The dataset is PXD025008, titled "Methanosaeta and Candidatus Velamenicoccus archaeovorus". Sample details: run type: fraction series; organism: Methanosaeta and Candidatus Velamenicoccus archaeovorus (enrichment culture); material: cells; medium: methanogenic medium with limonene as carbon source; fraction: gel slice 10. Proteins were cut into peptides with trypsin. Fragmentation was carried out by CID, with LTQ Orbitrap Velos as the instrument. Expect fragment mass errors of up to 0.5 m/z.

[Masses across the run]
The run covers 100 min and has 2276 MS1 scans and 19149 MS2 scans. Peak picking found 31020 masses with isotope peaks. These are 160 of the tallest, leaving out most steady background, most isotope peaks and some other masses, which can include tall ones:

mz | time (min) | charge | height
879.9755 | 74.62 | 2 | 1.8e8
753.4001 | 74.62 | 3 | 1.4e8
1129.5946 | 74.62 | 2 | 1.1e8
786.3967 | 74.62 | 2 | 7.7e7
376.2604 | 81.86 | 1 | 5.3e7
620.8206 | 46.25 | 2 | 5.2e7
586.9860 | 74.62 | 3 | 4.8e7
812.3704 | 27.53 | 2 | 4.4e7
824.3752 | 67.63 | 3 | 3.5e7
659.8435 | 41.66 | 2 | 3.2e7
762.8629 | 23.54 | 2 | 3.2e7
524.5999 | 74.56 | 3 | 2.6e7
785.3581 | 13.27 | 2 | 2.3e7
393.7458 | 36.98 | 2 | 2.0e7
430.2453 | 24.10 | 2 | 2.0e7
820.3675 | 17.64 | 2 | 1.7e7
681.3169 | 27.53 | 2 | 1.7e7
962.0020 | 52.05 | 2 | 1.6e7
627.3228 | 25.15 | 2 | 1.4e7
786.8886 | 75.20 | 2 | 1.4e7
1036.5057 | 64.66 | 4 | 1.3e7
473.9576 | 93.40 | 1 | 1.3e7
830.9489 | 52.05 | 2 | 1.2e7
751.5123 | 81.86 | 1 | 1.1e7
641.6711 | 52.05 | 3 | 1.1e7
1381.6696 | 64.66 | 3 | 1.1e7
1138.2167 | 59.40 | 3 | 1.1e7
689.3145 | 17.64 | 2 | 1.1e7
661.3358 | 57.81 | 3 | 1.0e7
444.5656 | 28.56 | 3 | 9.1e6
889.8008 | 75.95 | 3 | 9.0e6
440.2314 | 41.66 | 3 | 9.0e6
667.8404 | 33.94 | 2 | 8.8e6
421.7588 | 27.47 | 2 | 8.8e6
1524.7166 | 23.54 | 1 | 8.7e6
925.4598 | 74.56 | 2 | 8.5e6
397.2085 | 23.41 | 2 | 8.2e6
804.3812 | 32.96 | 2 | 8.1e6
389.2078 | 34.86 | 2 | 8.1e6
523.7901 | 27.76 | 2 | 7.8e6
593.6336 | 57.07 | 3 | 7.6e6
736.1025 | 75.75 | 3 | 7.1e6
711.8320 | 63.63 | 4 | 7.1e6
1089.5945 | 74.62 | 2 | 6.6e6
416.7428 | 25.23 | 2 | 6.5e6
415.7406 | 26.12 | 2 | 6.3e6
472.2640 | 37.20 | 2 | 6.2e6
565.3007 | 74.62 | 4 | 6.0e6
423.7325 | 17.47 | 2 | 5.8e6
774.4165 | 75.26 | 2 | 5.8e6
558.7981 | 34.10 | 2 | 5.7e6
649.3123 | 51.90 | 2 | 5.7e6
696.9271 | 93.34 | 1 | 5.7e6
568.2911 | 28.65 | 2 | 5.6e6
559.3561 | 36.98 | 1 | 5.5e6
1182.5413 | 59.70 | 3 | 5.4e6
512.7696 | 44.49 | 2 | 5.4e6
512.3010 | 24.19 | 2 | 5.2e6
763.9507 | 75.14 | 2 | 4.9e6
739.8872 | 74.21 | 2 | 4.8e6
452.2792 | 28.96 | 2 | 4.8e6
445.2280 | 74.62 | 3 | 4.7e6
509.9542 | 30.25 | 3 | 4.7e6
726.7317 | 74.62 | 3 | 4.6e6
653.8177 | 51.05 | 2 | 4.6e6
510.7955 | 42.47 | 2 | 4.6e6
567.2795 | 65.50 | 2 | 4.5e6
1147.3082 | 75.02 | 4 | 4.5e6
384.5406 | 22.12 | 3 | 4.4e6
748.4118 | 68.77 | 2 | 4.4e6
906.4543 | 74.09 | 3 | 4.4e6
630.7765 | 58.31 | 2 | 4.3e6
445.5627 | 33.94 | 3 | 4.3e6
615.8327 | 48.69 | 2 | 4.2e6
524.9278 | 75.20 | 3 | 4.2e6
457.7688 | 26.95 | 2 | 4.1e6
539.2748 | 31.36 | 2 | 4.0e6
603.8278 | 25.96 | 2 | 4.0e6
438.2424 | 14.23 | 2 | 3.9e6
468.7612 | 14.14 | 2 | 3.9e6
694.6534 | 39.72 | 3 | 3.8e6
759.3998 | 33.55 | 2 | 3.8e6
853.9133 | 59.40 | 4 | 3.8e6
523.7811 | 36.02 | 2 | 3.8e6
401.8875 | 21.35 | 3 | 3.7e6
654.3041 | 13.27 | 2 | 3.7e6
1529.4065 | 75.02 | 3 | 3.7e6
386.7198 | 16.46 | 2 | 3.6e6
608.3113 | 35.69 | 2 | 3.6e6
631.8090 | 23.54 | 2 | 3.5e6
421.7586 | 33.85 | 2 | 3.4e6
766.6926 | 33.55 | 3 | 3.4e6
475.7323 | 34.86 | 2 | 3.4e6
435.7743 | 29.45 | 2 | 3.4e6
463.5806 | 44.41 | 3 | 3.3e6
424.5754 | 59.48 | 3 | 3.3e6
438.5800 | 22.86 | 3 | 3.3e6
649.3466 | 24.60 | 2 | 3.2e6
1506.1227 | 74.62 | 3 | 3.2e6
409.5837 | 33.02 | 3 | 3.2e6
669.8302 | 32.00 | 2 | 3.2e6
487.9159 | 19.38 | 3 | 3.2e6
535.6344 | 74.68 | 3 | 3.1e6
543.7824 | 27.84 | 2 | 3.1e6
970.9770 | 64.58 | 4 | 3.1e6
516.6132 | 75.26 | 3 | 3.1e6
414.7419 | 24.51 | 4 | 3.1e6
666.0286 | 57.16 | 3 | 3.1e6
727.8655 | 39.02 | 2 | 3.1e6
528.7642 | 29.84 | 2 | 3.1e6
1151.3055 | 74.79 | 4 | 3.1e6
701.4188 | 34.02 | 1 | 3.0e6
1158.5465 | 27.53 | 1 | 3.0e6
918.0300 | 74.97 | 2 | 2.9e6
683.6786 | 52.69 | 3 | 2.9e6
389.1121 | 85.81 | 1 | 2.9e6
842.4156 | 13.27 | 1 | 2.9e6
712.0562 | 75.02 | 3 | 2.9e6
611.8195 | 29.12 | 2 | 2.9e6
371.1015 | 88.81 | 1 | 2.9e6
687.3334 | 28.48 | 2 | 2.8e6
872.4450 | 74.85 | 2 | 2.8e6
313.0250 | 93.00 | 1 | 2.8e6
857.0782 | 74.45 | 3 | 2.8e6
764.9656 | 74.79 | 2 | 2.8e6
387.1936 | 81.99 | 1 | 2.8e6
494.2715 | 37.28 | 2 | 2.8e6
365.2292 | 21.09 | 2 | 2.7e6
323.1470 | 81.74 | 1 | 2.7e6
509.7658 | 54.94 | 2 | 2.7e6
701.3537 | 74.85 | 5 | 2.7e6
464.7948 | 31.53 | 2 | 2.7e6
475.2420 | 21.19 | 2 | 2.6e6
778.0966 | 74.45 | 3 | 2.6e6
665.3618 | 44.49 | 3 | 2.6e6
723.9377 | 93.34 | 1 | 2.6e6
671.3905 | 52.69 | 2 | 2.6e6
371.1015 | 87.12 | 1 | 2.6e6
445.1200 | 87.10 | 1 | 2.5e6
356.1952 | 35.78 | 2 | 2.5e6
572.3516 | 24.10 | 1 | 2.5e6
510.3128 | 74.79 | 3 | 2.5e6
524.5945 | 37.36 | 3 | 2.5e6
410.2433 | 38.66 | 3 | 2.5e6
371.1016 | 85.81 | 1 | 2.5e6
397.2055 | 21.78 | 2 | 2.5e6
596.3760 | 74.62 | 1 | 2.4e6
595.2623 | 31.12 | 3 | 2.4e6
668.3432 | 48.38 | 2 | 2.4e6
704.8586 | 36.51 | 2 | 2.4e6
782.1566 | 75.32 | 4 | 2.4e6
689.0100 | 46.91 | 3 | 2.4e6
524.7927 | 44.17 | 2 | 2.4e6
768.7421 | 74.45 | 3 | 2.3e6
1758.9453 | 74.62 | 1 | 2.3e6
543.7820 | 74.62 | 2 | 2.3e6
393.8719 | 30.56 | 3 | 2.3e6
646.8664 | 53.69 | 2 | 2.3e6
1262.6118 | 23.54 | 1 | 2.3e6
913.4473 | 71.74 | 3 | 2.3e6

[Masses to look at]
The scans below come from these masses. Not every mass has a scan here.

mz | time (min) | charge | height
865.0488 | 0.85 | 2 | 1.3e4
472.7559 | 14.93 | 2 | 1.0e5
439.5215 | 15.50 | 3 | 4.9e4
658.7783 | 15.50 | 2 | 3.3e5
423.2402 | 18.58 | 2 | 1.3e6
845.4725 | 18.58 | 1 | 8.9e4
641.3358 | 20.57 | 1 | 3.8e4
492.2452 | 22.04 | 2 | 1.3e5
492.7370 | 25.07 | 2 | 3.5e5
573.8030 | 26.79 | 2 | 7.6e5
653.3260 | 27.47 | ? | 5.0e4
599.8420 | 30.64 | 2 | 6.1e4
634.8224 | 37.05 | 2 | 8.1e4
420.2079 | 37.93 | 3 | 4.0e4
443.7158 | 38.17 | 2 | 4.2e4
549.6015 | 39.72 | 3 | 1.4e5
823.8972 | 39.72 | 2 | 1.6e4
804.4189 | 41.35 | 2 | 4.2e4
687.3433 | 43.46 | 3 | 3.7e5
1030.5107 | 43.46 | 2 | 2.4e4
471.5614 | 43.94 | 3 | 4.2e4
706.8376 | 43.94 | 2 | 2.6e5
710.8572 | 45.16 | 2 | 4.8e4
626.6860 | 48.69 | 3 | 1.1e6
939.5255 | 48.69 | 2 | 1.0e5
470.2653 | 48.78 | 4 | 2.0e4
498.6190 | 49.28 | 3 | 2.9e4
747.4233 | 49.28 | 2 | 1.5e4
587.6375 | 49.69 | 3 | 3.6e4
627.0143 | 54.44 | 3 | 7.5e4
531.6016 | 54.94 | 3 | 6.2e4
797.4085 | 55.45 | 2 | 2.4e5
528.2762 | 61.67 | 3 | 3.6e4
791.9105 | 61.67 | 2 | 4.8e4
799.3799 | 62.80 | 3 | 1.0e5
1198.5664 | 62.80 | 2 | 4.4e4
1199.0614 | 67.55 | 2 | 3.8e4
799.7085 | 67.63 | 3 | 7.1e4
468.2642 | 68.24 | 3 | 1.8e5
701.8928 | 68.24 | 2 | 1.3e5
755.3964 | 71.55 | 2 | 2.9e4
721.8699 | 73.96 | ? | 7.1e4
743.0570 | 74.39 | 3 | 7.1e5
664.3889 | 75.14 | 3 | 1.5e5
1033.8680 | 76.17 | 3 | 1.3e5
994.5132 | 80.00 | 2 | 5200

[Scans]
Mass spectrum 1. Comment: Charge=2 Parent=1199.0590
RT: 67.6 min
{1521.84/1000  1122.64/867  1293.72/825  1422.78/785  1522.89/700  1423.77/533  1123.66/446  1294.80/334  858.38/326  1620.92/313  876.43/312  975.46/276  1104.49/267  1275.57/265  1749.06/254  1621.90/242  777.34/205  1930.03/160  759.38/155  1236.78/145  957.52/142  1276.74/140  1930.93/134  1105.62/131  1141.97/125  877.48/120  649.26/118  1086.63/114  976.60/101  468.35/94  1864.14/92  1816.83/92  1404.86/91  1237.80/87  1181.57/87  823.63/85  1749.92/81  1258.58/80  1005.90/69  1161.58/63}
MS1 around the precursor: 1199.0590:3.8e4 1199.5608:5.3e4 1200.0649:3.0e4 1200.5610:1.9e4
Possible identities:
- N(deam)GVDFDGAVVEGNPSDEIISYAK (confidence 95%)
Matched peaks:
468.35 y4
823.63 y7 +EII
1122.64 y10 +PSD
1236.78 y11 +N
1293.72 y12 +G
1422.78 y13 +E
1521.84 y14 +V
1620.92 y15 +V
1749.06 y17 +GA
1864.14 y18 +D
1005.90 y19++ +F
1141.97 y22++ +GVD
649.26 b6
777.34 b8 +GA
876.43 b9 +V
975.46 b10 +V
1104.49 b11 +E
1161.58 b12 +G
1275.57 b13 +N
1816.83 b18
1930.03 b19 +I
759.38 b8-H2O
858.38 b9-H2O
957.52 b10-H2O
1086.63 b11-H2O
1258.58 b13-NH3
877.48 b9 13C
976.60 b10 13C
1123.66 y10 13C
1237.80 y11 13C
1276.74 b13 13C
1294.80 y12 13C
1423.77 y13 13C
1522.89 y14 13C
1621.90 y15 13C
1749.92 y17 13C
1930.93 b19 13C

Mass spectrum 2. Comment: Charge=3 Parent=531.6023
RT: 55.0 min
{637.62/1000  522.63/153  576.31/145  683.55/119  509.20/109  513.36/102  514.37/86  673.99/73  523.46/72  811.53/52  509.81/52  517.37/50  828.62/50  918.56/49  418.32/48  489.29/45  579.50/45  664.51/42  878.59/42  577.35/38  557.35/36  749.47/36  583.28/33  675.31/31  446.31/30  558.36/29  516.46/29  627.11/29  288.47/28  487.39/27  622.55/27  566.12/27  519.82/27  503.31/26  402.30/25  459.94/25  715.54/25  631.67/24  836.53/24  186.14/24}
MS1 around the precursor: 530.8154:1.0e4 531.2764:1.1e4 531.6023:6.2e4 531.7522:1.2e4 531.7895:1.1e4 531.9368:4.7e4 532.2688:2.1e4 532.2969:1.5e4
Possible identities:
- NLIEATEFVSAQDR (confidence 90%)
Matched peaks:
418.32 y3 +QDR
489.29 y4 +A
576.31 y5 +S
675.31 y6 +V
627.11 y11++
683.55 y12++ +I
918.56 b8
459.94 b8++
509.20 b9++ +V
513.36 a5
577.35 y5 13C

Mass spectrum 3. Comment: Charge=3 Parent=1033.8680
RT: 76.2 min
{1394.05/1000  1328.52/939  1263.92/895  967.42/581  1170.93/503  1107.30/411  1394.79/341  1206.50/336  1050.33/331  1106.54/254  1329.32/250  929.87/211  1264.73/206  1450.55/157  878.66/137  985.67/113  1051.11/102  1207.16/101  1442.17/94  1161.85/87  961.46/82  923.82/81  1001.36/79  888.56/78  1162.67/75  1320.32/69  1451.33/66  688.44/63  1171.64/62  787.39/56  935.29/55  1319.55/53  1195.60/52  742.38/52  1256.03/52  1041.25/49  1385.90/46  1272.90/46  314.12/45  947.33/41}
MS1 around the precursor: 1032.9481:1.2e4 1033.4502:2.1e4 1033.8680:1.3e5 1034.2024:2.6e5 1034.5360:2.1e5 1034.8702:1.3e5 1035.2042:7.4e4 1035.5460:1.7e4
Possible identities:
- SLIMEDAQIETLALDIADALRQDQLDAK (confidence 90%)
Matched peaks:
1272.90 y11
878.66 y16++
935.29 y17++ +L
985.67 y18++ +T
1050.33 y19++ +E
1106.54 y20++ +I
1170.93 y21++ +Q
1328.52 y24++ +EDA
1394.05 y25++ +M
929.87 y25+++
1450.55 y26++ +I
967.42 y26+++
314.12 b3 +SLI
888.56 b8
1001.36 b9 +I
1442.17 b26++
1041.25 y19-H2O++
1161.85 y21-H2O++
742.38 b7-H2O
923.82 y25-H2O+++ or y25-NH3+++
1206.50 y22++ or b22++
1263.92 y23++ or b23++

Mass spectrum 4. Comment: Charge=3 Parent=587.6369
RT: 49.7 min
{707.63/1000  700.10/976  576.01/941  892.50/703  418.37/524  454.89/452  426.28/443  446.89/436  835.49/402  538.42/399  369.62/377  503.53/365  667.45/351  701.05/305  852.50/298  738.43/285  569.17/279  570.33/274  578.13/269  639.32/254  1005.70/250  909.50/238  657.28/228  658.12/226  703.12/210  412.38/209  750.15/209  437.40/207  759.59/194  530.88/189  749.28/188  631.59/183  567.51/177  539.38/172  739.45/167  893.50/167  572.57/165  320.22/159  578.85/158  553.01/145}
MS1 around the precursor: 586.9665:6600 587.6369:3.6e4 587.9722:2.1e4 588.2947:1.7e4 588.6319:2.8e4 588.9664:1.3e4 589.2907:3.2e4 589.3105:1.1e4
Possible identities:
- QDLYHVIGPAETVYR (confidence 99%)
Matched peaks:
437.40 y3 +VYR
538.42 y4 +T
667.45 y5 +E
738.43 y6 +A
835.49 y7 +P
418.37 y7++
892.50 y8 +G
446.89 y8++
1005.70 y9 +I
503.53 y9++
553.01 y10++ +V
703.12 y12++ +YH
759.59 y13++ +L
657.28 b5
639.32 b5-H2O
426.28 b7-H2O++
454.89 b8-H2O++
320.22 y2-H2O or b5-H2O++
539.38 y4 13C
739.45 y6 13C
893.50 y8 13C

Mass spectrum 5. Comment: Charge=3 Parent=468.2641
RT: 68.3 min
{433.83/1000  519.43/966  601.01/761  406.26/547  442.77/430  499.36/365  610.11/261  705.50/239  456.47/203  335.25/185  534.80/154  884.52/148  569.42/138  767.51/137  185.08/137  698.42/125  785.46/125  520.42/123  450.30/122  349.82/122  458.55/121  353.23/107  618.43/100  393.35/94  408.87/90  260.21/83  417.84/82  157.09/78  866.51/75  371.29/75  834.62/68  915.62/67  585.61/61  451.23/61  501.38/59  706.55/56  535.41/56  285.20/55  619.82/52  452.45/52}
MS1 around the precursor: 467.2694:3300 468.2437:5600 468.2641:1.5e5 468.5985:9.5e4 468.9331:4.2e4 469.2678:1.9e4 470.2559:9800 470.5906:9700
Possible identities:
- ALDAVVESVLATSK (confidence 99%)
Matched peaks:
335.25 y3 +TSK
406.26 y4 +A
519.43 y5 +L
260.21 y5++
618.43 y6 +V
705.50 y7 +S
834.62 y8 +E
417.84 y8++
610.11 y12++
185.08 b2 +AL
371.29 b4 +DA
569.42 b6 +VV
285.20 b6++
698.42 b7 +E
349.82 b7++
785.46 b8 +S
393.35 b8++
884.52 b9 +V
442.77 b9++
499.36 b10++ +L
534.80 b11++ +A
585.61 b12++ +T
501.38 y5-H2O
408.87 y8-H2O++
915.62 y9-H2O
458.55 y9-H2O++
601.01 y12-H2O++
866.51 b9-H2O
433.83 b9-H2O++
619.82 b13-H2O++
157.09 a2
353.23 y7++ or b4-H2O
520.42 y5 13C
706.55 y7 13C

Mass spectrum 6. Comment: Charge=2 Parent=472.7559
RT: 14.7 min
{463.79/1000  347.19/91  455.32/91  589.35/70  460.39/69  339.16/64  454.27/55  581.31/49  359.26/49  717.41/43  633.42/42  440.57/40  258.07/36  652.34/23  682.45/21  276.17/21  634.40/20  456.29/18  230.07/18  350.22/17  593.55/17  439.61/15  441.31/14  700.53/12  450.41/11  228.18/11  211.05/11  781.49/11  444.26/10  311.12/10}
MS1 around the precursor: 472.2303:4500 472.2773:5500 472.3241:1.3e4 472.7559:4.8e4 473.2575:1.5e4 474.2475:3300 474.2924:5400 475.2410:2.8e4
Possible identities:
- QVQELAEK (confidence 95%)
Matched peaks:
276.17 y2 +EK
347.19 y3 +A
460.39 y4 +L
589.35 y5 +E
717.41 y6 +Q
359.26 y6++
258.07 y2-H2O
339.16 b3-NH3
581.31 b5-NH3
652.34 b6-NH3
463.79 prec-H2O++

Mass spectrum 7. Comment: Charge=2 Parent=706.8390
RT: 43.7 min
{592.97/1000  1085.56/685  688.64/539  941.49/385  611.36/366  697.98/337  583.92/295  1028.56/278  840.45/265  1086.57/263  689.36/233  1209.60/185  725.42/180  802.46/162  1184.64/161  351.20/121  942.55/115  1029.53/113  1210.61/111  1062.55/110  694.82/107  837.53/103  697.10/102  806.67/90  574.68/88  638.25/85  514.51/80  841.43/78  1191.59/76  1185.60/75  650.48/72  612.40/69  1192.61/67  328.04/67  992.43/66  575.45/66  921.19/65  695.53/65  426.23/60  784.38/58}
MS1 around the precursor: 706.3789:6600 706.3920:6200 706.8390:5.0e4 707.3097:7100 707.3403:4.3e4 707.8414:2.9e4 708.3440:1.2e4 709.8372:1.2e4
Possible identities:
- IDVGSTDNPYFGK (confidence 99%)
Matched peaks:
351.20 y3 +FGK
611.36 y5 +PY
725.42 y6 +N
840.45 y7 +D
941.49 y8 +T
1028.56 y9 +S
1085.56 y10 +G
1184.64 y11 +V
592.97 y11++
650.48 y12++ +D
802.46 b8
1062.55 b10 +PY
1209.60 b11 +F
583.92 y11-H2O++
784.38 b8-H2O
1191.59 b11-H2O
514.51 y4 or y9++
697.98 prec-H2O++
612.40 y5 13C
841.43 y7 13C
942.55 y8 13C
1029.53 y9 13C
1086.57 y10 13C
1185.60 y11 13C
1210.61 b11 13C

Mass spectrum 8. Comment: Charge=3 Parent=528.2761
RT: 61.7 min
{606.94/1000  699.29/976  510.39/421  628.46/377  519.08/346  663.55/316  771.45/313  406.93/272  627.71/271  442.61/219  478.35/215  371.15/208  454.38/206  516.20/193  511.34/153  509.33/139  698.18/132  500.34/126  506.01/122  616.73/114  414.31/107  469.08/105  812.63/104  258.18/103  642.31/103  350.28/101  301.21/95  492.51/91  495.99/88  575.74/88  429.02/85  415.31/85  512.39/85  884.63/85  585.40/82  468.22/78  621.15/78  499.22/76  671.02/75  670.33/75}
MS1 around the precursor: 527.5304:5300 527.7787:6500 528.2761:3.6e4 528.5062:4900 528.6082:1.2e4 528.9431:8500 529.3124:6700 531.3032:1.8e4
Possible identities:
- DAAIPDGMIAVDIGPK (confidence 99%)
Matched peaks:
301.21 y3 +GPK
414.31 y4 +I
628.46 y6 +VD
350.28 y7++ +A
812.63 y8 +I
406.93 y8++
606.94 y12++
663.55 y13++ +I
258.18 b3 +DAA
371.15 b4 +I
468.22 b5 +P
771.45 b8 +DGM
884.63 b9 +I
478.35 b10++ +A
585.40 b12++ +VD
642.31 b13++ +I
670.33 b14++ +G
519.08 b11-H2O++
699.29 y7 or y14++

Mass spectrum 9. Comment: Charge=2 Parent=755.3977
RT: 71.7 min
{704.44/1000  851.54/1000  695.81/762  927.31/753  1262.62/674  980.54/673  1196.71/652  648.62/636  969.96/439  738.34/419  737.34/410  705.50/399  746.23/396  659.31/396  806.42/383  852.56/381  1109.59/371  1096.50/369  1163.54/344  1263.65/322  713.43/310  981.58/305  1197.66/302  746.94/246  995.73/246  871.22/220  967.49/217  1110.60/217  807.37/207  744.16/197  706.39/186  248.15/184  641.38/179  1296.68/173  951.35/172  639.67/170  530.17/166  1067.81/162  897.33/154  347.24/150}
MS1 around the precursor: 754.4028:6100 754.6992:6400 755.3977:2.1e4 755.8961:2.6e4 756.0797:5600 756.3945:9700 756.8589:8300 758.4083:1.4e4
Possible identities:
- VDVSEEFPFLVTK (confidence 99%)
Matched peaks:
248.15 y2 +TK
347.24 y3 +V
704.44 y6 +PFL
851.54 y7 +F
980.54 y8 +E
1109.59 y9 +E
1196.71 y10 +S
648.62 y11++ +V
530.17 b5
659.31 b6 +E
806.42 b7 +F
1163.54 b10 +PFL
1262.62 b11 +V
641.38 b6-H2O
746.23 prec-H2O++
705.50 y6 13C
807.37 b7 13C
852.56 y7 13C
981.58 y8 13C
1110.60 y9 13C
1197.66 y10 13C
1263.65 b11 13C

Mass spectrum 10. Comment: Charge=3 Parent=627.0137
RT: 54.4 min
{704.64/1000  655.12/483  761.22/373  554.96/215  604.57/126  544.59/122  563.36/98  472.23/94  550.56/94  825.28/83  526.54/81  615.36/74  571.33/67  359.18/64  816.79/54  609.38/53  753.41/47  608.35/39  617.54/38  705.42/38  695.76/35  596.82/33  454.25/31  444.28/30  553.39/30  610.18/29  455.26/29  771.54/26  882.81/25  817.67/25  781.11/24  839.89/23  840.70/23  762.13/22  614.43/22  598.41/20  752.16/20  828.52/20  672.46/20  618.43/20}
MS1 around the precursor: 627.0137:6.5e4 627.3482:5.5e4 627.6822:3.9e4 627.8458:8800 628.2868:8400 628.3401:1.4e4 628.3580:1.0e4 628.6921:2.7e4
Possible identities:
- N(deam)DQIVTVGGIHGTIINVK (confidence 85%)
- NDQ(deam)IVTVGGIHGTIINVK (confidence 15%)
Matched peaks (best match):
526.54 y10++
554.96 y11++ +G
604.57 y12++ +V
655.12 y13++ +T
704.64 y14++ +V
761.22 y15++ +I
825.28 y16++ +Q
550.56 y16+++
359.18 b3 +N(deam)DQ
472.23 b4 +I
571.33 b5 +V
672.46 b6 +T
771.54 b7 +V
828.52 b8 +G
596.82 b12++
544.59 y16-H2O+++
454.25 b4-H2O
553.39 b5-H2O
753.41 b7-H2O

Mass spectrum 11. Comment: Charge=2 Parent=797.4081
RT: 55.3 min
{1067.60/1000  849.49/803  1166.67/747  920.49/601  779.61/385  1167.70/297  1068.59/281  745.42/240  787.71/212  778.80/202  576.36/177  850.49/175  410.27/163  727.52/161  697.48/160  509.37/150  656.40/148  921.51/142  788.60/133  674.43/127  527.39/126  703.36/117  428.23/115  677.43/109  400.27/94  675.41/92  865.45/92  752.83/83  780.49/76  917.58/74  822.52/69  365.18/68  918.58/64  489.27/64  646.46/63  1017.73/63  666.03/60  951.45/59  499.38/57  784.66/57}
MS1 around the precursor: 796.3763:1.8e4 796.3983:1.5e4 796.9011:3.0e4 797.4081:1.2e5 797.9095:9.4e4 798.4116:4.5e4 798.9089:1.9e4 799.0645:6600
Possible identities:
- NLIEATEFVSAQDR as its M+1 isotope (confidence 55%)
Matched peaks:
489.27 y4
576.36 y5 +S
822.52 y7 +FV
951.45 y8 +E
1017.73 b9
400.27 y3-H2O
674.43 y12-H2O++
787.71 prec-H2O++

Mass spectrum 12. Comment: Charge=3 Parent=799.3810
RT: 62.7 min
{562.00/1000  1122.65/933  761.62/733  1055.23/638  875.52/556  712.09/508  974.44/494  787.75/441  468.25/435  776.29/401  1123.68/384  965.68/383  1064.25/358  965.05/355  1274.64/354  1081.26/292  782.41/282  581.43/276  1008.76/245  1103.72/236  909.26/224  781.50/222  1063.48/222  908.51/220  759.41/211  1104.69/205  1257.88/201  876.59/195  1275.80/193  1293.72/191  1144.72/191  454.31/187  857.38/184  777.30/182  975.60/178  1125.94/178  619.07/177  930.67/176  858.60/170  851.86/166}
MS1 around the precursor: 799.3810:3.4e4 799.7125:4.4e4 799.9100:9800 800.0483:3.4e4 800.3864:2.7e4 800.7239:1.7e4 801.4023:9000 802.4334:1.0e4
Relative to scan 1, the neutral mass is about 0.98 Da lighter. The peaks in common include scan 1's y4, y10 and y12.
Possible identities:
- NGVDFDGAVVEGNPSDEIISYAK (confidence 90%)
Matched peaks:
468.25 y4
581.43 y5 +I
1122.65 y10
562.00 y10++
619.07 y11++ +N
1293.72 y12 +G
712.09 y13++ +E
761.62 y14++ +V
1063.48 y20++
776.29 b8
974.44 b10 +VV
1103.72 b11 +E
1274.64 b13 +GN
787.75 b16++ +PSD
851.86 b17++ +E
908.51 b18++ +I
965.05 b19++ +I
1008.76 b20++ +S
1125.94 b22++ +YA
759.41 b8-NH3
857.38 b9-H2O
1081.26 b21-H2O++
777.30 b8 13C
975.60 b10 13C
1104.69 b11 13C
1123.68 y10 13C
1275.80 b13 13C

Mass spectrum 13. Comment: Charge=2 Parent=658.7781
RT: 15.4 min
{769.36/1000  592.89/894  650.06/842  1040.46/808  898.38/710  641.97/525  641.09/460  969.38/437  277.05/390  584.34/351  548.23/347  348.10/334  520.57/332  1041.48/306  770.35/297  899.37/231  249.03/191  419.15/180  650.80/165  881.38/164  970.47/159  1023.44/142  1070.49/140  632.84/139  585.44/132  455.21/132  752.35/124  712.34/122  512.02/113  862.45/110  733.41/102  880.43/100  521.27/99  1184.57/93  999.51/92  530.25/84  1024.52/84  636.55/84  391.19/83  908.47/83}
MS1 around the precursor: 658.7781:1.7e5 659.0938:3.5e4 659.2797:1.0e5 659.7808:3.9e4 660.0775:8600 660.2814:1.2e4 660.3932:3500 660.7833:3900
Possible identities:
- FEAAEGQEHANN (confidence 99%)
Matched peaks:
455.21 y4
584.34 y5 +E
712.34 y6 +Q
769.36 y7 +G
898.38 y8 +E
969.38 y9 +A
1040.46 y10 +A
520.57 y10++
277.05 b2 +FE
348.10 b3 +A
419.15 b4 +A
548.23 b5 +E
733.41 b7 +GQ
862.45 b8 +E
999.51 b9 +H
1070.49 b10 +A
1184.57 b11 +N
592.89 b11++
752.35 y7-NH3
880.43 y8-H2O
881.38 y8-NH3
1023.44 y10-NH3
530.25 b5-H2O
249.03 a2
391.19 a4
650.06 prec-H2O++
770.35 y7 13C
899.37 y8 13C
970.47 y9 13C
1024.52 y10-NH3 13C
1041.48 y10 13C

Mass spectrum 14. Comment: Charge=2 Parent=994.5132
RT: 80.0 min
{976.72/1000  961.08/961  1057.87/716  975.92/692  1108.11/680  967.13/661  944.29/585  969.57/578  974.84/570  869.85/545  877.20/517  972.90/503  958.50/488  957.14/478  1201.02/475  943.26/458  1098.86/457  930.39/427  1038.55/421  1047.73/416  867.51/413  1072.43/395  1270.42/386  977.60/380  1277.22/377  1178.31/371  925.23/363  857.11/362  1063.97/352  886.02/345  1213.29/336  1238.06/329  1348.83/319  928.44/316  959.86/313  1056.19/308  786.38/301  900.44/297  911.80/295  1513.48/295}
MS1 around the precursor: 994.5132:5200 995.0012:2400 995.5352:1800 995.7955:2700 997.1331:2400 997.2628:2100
Possible identities: no reliable match

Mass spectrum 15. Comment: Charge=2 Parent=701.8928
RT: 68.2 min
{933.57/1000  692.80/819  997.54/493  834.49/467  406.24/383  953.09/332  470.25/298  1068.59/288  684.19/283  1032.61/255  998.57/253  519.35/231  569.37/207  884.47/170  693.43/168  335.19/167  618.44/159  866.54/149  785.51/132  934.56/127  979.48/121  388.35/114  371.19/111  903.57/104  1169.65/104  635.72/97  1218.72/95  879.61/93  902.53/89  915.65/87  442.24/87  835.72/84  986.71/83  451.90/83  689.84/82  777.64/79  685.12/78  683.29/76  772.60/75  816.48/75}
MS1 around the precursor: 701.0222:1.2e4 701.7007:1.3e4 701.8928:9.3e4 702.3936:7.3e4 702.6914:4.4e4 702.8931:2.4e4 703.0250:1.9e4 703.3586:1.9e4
Same neutral mass as scan 5, in a different charge state and at about the same time. Shared peaks include scan 5's b6, b8, b9, y3, y4, y5, y6 and y8.
Possible identities:
- ALDAVVESVLATSK (confidence 99%)
Matched peaks:
335.19 y3 +TSK
406.24 y4 +A
519.35 y5 +L
618.44 y6 +V
834.49 y8 +ES
933.57 y9 +V
1032.61 y10 +V
1218.72 y12 +DA
371.19 b4
470.25 b5 +V
569.37 b6 +V
785.51 b8 +ES
884.47 b9 +V
997.54 b10 +L
1068.59 b11 +A
1169.65 b12 +T
816.48 y8-H2O
866.54 b9-H2O
979.48 b10-H2O
442.24 a5
692.80 prec-H2O++
934.56 y9 13C
998.57 b10 13C

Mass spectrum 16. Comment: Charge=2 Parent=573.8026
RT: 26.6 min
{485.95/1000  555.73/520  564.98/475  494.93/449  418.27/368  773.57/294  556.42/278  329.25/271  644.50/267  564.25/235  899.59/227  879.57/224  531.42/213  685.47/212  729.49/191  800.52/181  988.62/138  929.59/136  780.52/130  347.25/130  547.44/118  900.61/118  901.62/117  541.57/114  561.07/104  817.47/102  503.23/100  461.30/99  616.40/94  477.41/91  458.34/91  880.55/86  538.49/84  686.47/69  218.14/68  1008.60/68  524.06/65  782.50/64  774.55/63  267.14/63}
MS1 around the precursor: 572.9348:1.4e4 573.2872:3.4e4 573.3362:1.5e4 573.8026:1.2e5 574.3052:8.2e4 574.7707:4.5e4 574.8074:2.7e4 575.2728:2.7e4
Possible identities:
- ASSQELIAEAK (confidence 99%)
Matched peaks:
347.25 y3 +EAK
418.27 y4 +A
531.42 y5 +I
644.50 y6 +L
773.57 y7 +E
901.62 y8 +Q
988.62 y9 +S
494.93 y9++
538.49 y10++ +S
503.23 b5
616.40 b6 +L
729.49 b7 +I
800.52 b8 +A
929.59 b9 +E
329.25 y3-H2O
485.95 y9-H2O++
782.50 b8-H2O
564.98 prec-H2O++
774.55 y7 13C

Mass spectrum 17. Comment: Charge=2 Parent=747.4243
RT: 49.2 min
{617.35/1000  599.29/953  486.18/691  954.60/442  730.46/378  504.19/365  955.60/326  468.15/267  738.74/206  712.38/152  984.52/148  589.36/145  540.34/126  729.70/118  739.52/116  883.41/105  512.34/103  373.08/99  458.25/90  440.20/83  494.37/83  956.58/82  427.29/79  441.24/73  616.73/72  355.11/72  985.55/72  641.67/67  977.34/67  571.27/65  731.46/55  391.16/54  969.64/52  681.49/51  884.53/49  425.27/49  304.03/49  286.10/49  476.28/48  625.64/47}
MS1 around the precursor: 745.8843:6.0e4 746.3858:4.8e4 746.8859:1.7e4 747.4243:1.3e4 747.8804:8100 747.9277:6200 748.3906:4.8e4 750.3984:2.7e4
Possible identities:
- IVVDIPQGLNAAQR (confidence 90%)
Matched peaks:
729.70 y7
954.60 y9 +PQ
641.67 y12++ +VDI
540.34 b5
286.10 y2-NH3
712.38 y7-NH3
512.34 a5
738.74 prec-H2O++
955.60 y9 13C

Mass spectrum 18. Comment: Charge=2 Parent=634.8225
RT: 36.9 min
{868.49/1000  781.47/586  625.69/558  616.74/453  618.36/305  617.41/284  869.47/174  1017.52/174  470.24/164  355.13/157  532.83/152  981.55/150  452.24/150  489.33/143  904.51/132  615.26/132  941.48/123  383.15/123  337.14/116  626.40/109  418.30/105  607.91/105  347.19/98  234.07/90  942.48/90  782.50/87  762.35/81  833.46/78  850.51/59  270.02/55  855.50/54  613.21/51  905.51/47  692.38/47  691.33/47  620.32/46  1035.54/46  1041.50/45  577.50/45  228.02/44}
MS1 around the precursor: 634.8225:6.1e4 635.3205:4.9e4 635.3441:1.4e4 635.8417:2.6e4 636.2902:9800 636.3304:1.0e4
Possible identities:
- EGTISYEAALSK (confidence 99%)
Matched peaks:
234.07 y2 +SK
347.19 y3 +L
418.30 y4 +A
489.33 y5 +A
618.36 y6 +E
781.47 y7 +Y
868.49 y8 +S
981.55 y9 +I
1035.54 b10
850.51 y8-H2O
532.83 y10-H2O++
270.02 b3-H2O
383.15 b4-H2O
470.24 b5-H2O
762.35 b7-H2O
833.46 b8-H2O
904.51 b9-H2O
1017.52 b10-H2O
625.69 prec-H2O++
782.50 y7 13C
869.47 y8 13C
905.51 b9-H2O 13C

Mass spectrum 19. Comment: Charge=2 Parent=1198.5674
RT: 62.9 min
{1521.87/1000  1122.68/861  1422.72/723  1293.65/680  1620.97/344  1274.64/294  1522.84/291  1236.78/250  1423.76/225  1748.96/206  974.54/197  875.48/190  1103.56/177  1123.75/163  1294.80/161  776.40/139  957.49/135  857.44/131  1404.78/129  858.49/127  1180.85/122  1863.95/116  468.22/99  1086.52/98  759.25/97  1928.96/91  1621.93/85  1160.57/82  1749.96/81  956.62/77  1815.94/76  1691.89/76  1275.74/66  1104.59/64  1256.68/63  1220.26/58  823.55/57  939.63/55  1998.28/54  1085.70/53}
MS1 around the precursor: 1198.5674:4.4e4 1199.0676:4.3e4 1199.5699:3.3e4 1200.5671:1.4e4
Same neutral mass as scan 12, at another charge and at about the same time. The peaks in common include scan 12's b8, b10, b11, b13, y4, y10 and y12.
Possible identities:
- NGVDFDGAVVEGNPSDEIISYAK (confidence 99%)
Matched peaks:
468.22 y4
823.55 y7 +EII
1122.68 y10 +PSD
1236.78 y11 +N
1293.65 y12 +G
1422.72 y13 +E
1521.87 y14 +V
1620.97 y15 +V
1691.89 y16 +A
1748.96 y17 +G
1863.95 y18 +D
776.40 b8
875.48 b9 +V
974.54 b10 +V
1103.56 b11 +E
1160.57 b12 +G
1274.64 b13 +N
1815.94 b18
1928.96 b19 +I
1404.78 y13-H2O
759.25 b8-NH3
857.44 b9-H2O
956.62 b10-H2O
957.49 b10-NH3
1085.70 b11-H2O
1086.52 b11-NH3
1256.68 b13-H2O
1123.75 y10 13C
1294.80 y12 13C
1423.76 y13 13C
1522.84 y14 13C
1621.93 y15 13C
1749.96 y17 13C

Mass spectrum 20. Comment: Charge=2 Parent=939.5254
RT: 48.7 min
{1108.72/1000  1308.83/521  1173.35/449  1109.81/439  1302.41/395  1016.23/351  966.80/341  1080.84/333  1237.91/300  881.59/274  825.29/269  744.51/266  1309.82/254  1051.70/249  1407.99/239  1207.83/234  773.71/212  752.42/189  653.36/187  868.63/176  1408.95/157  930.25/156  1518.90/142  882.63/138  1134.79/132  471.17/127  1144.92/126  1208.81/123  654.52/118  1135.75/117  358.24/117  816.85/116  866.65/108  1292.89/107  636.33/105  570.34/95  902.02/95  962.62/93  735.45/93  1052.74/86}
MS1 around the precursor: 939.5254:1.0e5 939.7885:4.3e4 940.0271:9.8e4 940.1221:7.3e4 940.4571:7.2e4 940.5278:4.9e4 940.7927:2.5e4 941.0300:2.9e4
Possible identities:
- NDQIVTVGGIHGTIINVK (confidence 99%)
Matched peaks:
744.51 y7
881.59 y8 +H
1051.70 y10 +GI
1108.72 y11 +G
1207.83 y12 +V
1308.83 y13 +T
1407.99 y14 +V
825.29 y16++ +QI
358.24 b3 +NDQ
471.17 b4 +I
570.34 b5 +V
1134.79 b11
1518.90 b15
653.36 b6-H2O
752.42 b7-H2O
866.65 b17++ or b9-H2O
882.63 y8 13C
1052.74 y10 13C
1109.81 y11 13C
1135.75 b11 13C
1208.81 y12 13C
1309.82 y13 13C
1408.95 y14 13C

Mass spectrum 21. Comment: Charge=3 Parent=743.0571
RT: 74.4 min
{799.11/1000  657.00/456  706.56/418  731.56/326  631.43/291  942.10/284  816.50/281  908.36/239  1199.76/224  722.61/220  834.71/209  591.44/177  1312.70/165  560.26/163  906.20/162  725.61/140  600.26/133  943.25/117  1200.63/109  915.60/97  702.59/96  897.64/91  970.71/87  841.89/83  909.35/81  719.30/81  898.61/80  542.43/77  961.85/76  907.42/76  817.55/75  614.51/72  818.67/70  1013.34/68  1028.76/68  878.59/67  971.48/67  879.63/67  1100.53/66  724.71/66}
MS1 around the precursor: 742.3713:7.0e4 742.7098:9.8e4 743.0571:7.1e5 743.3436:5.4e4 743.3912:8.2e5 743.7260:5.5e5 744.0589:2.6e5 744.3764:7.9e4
Possible identities:
- LGDITQEDVEVIVNAANTGLR (confidence 90%)
Matched peaks:
560.26 y5
631.43 y6 +A
702.59 y7 +A
816.50 y8 +N
915.60 y9 +V
1028.76 y10 +I
1100.53 b10
1199.76 b11 +V
1312.70 b12 +I
657.00 b12++
706.56 b13++ +V
799.11 b15++ +NA
834.71 b16++ +A
942.10 b18++ +NT
970.71 b19++ +G
614.51 y6-NH3
897.64 y9-H2O
906.20 y17-H2O++
591.44 b11-H2O++
817.55 y8 13C
1200.63 b11 13C

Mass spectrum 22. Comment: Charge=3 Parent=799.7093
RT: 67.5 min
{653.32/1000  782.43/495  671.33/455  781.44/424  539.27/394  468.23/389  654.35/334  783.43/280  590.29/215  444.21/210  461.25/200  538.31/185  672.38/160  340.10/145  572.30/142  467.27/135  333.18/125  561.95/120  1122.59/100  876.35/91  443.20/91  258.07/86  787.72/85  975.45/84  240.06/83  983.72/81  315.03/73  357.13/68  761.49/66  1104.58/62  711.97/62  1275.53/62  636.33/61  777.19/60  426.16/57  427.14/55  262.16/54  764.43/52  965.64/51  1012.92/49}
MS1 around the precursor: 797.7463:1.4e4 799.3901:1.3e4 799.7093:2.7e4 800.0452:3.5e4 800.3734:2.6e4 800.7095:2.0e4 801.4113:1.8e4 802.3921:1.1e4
Same neutral mass as scan 1, in a different charge state and at about the same time. The peaks in common include scan 1's b8, b9, b10, b13, y4 and y10.
Possible identities:
- N(deam)GVDFDGAVVEGNPSDEIISYAK (confidence 75%)
Matched peaks:
468.23 y4
1122.59 y10
561.95 y10++
711.97 y13++ +EGN
761.49 y14++ +V
777.19 b8
876.35 b9 +V
975.45 b10 +V
1275.53 b13 +EGN
787.72 b16++ +PSD
965.64 b19++ +EII
572.30 b12-H2O++

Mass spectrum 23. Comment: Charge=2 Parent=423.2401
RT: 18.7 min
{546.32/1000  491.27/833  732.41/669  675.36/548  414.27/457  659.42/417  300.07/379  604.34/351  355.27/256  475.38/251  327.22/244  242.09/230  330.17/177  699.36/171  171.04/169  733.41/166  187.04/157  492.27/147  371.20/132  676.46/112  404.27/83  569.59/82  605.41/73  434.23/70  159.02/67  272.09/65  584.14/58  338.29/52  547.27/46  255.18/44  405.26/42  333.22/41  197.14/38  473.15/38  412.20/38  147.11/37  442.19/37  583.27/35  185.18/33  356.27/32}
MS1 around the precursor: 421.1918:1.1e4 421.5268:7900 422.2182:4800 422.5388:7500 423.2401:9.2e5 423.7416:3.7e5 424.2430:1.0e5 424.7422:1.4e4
Possible identities:
- DAIAASAVK (confidence 99%)
Matched peaks:
147.11 y1 +K
404.27 y4 +SAV
475.38 y5 +A
546.32 y6 +A
659.42 y7 +I
330.17 y7++
187.04 b2 +DA
300.07 b3 +I
371.20 b4 +A
442.19 b5 +A
699.36 b8 +SAV
583.27 b7-NH3
159.02 a2
272.09 a3
414.27 prec-H2O++
547.27 y6 13C

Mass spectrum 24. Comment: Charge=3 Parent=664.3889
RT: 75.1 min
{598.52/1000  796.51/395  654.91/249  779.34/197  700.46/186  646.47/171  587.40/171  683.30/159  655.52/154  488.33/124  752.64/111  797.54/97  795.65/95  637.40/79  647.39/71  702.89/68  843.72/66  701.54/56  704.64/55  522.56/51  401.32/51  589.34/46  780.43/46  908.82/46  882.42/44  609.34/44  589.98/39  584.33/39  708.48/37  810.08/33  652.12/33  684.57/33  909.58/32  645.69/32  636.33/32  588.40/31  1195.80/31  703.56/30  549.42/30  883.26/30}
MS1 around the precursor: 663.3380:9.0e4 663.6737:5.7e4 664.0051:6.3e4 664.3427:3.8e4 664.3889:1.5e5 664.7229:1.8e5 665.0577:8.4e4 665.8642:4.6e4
Possible identities:
- NLNELVLPPDSVLVSIIR (confidence 99%)
Matched peaks:
401.32 y3 +IIR
488.33 y4 +S
587.40 y5 +V
700.46 y6 +L
1195.80 y11
598.52 y11++
654.91 y12++ +L
704.64 y13++ +V
584.33 b5
683.30 b6 +V
796.51 b7 +L
646.47 b12++
702.89 b13++ +L
589.34 y11-H2O++
637.40 b12-H2O++
752.64 b14++ or y14-NH3++
588.40 y5 13C
701.54 y6 13C
797.54 b7 13C

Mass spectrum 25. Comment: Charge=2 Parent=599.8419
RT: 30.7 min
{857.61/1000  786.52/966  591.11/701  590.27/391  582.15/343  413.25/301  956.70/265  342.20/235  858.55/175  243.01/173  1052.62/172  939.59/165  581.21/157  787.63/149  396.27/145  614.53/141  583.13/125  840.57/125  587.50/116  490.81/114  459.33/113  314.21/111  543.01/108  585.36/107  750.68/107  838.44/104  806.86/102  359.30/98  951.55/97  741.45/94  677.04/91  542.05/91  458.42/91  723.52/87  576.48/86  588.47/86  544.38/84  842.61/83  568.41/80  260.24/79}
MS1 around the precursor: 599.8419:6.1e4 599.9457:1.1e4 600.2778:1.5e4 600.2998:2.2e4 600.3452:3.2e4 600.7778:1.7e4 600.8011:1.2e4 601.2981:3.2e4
Possible identities:
- GGQVAN(deam)GGVVVIK (confidence 95%)
Matched peaks:
260.24 y2 +IK
359.30 y3 +V
458.42 y4 +V
614.53 y6 +GV
786.52 y8 +N(deam)G
857.61 y9 +A
956.70 y10 +V
543.01 y11++ +Q
342.20 b4
413.25 b5 +A
585.36 b7 +N(deam)G
741.45 b9 +GV
939.59 b11 +VV
1052.62 b12 +I
396.27 b5-NH3
568.41 b7-NH3
723.52 b9-H2O
314.21 a4
840.57 b10 or y9-NH3
591.11 prec-H2O++
787.63 y8 13C
858.55 y9 13C

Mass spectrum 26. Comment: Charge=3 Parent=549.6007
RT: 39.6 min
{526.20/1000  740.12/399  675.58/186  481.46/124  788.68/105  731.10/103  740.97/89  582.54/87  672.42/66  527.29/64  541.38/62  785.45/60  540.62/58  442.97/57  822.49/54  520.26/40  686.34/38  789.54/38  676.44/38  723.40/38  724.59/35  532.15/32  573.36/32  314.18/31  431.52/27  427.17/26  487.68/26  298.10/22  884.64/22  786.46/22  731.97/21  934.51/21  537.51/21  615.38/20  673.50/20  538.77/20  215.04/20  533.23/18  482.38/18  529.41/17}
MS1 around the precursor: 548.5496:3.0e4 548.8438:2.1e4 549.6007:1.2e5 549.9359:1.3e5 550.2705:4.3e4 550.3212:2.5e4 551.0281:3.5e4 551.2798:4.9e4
Possible identities:
- APEWSDVSKEELEK (confidence 99%)
Matched peaks:
481.46 y8++
582.54 y10++ +SD
675.58 y11++ +W
740.12 y12++ +E
788.68 y13++ +P
526.20 y13+++
298.10 b3 +APE
785.45 b7
731.10 y12-H2O++
786.46 b7 13C

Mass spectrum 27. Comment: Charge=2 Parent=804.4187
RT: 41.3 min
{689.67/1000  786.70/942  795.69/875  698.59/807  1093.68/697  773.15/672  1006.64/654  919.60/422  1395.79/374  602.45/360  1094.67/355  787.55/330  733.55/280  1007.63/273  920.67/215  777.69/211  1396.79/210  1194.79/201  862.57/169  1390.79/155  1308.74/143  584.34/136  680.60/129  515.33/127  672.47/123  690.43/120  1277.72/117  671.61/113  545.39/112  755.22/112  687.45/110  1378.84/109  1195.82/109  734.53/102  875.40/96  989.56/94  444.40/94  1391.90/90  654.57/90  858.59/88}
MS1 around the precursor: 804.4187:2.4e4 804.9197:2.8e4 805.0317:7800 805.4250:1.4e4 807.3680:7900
Possible identities:
- VISNTSSGEMGTLLAK (confidence 99%)
Matched peaks:
444.40 y4
545.39 y5 +T
733.55 y7 +MG
862.57 y8 +E
919.60 y9 +G
1006.64 y10 +S
1093.68 y11 +S
1194.79 y12 +T
1308.74 y13 +N
1395.79 y14 +S
698.59 y14++
755.22 y15++ +I
515.33 b5
875.40 b9
1277.72 b13
1390.79 b14 +L
1378.84 y14-NH3
584.34 b6-H2O
672.47 b7-NH3
602.45 y6 or b6
989.56 b10-NH3 or y10-NH3
795.69 prec-H2O++
734.53 y7 13C
920.67 y9 13C
1007.63 y10 13C
1094.67 y11 13C
1195.82 y12 13C
1391.90 b14 13C
1396.79 y14 13C

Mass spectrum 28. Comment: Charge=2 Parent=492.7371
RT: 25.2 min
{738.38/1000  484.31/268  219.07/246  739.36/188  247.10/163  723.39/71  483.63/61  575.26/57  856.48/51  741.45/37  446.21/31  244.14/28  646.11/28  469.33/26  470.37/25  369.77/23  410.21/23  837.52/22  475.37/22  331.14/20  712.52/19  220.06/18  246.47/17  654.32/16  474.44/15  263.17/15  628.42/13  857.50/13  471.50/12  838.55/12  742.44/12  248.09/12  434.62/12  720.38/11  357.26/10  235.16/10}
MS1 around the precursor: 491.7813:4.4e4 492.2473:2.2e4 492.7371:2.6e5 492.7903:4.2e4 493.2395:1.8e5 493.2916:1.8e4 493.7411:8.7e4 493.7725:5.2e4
Possible identities:
- FVYEN(deam)SPK (confidence 99%)
Matched peaks:
244.14 y2 +PK
331.14 y3 +S
446.21 y4 +N(deam)
575.26 y5 +E
738.38 y6 +Y
369.77 y6++
837.52 y7 +V
247.10 b2 +FV
410.21 b3 +Y
654.32 b5 +EN(deam)
741.45 b6 +S
723.39 b6-H2O
219.07 a2
739.36 y6 13C
742.44 b6 13C
838.55 y7 13C

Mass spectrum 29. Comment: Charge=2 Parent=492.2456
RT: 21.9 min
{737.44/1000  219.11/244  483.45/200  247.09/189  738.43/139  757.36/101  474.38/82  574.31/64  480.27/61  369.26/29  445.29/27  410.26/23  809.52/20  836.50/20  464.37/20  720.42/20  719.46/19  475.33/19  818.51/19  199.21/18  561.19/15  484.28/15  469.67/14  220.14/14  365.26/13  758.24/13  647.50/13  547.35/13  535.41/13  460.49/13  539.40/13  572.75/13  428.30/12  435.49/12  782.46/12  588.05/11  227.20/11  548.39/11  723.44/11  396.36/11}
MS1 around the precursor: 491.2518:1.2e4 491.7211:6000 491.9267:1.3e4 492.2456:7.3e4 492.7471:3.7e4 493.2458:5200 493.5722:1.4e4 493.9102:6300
Possible identities:
- FVYENSPK (confidence 98%)
Matched peaks:
445.29 y4
574.31 y5 +E
737.44 y6 +Y
369.26 y6++
247.09 b2 +FV
410.26 b3 +Y
219.11 a2
483.45 prec-H2O++
738.43 y6 13C

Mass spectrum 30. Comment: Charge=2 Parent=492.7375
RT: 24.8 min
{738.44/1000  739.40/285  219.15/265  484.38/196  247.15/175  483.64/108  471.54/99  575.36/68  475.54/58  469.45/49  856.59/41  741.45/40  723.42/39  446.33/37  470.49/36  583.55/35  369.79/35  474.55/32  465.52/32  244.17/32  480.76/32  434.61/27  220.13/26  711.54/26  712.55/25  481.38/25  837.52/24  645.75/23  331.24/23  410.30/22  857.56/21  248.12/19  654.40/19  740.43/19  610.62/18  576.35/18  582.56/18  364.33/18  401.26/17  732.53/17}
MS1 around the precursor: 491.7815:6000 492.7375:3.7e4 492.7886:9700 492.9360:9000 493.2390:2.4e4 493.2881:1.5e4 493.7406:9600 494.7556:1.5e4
The same precursor as scan 28 and at about the same time. Recurring here: scan 28's b6, y2, y3, y4, y5, y6, y6++ and y7.
Possible identities:
- FVYEN(deam)SPK (confidence 99%)
Matched peaks:
244.17 y2 +PK
331.24 y3 +S
446.33 y4 +N(deam)
575.36 y5 +E
738.44 y6 +Y
369.79 y6++
837.52 y7 +V
247.15 b2 +FV
410.30 b3 +Y
654.40 b5 +EN(deam)
741.45 b6 +S
723.42 b6-H2O
219.15 a2
483.64 prec-H2O++
576.35 y5 13C
739.40 y6 13C

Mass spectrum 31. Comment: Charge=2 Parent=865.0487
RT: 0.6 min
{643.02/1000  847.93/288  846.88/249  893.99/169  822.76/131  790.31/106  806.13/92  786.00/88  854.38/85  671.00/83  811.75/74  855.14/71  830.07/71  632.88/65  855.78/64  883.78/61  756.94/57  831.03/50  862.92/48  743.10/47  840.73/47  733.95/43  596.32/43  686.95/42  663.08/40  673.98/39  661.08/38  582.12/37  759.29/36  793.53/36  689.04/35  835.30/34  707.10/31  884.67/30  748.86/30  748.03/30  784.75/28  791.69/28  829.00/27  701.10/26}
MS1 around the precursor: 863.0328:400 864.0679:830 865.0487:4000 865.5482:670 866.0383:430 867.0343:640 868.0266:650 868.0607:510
Possible identities: unidentified

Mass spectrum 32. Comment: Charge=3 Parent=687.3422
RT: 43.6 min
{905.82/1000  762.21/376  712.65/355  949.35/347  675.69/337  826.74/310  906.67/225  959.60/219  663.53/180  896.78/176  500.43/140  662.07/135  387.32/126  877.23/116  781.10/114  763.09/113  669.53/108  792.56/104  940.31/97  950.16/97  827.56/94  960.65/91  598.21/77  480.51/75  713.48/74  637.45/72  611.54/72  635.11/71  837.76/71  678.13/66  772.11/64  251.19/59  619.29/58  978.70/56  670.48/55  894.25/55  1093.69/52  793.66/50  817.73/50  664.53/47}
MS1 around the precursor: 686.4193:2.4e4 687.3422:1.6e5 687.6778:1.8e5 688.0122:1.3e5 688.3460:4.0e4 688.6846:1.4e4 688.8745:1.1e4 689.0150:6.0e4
Possible identities:
- YSGTEVTTKDGEEYLIVR (confidence 99%)
Matched peaks:
387.32 y3 +IVR
500.43 y4 +L
663.53 y5 +Y
792.56 y6 +E
978.70 y8 +GE
1093.69 y9 +D
611.54 y10++ +K
662.07 y11++ +T
712.65 y12++ +T
762.21 y13++ +V
826.74 y14++ +E
877.23 y15++ +T
905.82 y16++ +G
949.35 y17++ +S
251.19 b2 +YS
637.45 b6
635.11 b12++
781.10 b14++ +EY
837.76 b15++ +L
894.25 b16++ +I
896.78 y16-H2O++
940.31 y17-H2O++
619.29 b6-H2O
772.11 b14-H2O++
664.53 y5 13C
793.66 y6 13C

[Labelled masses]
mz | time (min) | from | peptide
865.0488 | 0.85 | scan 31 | unknown
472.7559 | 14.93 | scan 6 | QVQELAEK
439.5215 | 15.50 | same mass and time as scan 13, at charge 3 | FEAAEGQEHANN
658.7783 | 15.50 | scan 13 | FEAAEGQEHANN
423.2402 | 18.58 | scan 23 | DAIAASAVK
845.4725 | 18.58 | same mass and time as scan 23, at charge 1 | DAIAASAVK
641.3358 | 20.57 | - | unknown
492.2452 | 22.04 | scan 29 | FVYENSPK
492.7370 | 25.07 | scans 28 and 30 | FVYEN(deam)SPK
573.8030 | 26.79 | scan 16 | ASSQELIAEAK
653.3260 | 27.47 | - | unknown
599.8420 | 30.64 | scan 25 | GGQVAN(deam)GGVVVIK
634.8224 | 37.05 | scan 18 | EGTISYEAALSK
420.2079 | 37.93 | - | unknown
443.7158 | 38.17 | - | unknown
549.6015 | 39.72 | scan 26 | APEWSDVSKEELEK
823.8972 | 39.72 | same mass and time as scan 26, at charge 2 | APEWSDVSKEELEK
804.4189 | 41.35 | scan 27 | VISNTSSGEMGTLLAK
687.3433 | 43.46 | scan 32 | YSGTEVTTKDGEEYLIVR
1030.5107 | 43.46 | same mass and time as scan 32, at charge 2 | YSGTEVTTKDGEEYLIVR
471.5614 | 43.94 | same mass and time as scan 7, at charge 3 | IDVGSTDNPYFGK
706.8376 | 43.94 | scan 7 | IDVGSTDNPYFGK
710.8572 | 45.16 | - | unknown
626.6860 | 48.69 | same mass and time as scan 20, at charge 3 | NDQIVTVGGIHGTIINVK
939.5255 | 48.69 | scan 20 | NDQIVTVGGIHGTIINVK
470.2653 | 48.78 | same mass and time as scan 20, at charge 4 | NDQIVTVGGIHGTIINVK
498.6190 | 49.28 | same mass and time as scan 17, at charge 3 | IVVDIPQGLNAAQR
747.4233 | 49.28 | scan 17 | IVVDIPQGLNAAQR
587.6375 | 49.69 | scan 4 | QDLYHVIGPAETVYR
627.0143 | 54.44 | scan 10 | N(deam)DQIVTVGGIHGTIINVK (site uncertain)
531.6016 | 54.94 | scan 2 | NLIEATEFVSAQDR
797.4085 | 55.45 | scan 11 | NLIEATEFVSAQDR as its M+1 isotope (uncertain)
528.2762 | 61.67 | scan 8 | DAAIPDGMIAVDIGPK
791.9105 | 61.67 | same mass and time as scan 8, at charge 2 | DAAIPDGMIAVDIGPK
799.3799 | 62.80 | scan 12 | NGVDFDGAVVEGNPSDEIISYAK
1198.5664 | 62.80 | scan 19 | NGVDFDGAVVEGNPSDEIISYAK
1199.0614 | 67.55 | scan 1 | N(deam)GVDFDGAVVEGNPSDEIISYAK
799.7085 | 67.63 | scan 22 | N(deam)GVDFDGAVVEGNPSDEIISYAK (uncertain)
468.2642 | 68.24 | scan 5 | ALDAVVESVLATSK
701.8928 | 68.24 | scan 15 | ALDAVVESVLATSK
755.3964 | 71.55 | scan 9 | VDVSEEFPFLVTK
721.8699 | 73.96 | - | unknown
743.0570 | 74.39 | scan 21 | LGDITQEDVEVIVNAANTGLR
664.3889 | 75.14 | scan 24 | NLNELVLPPDSVLVSIIR
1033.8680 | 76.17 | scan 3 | SLIMEDAQIETLALDIADALRQDQLDAK
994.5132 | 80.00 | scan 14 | unknown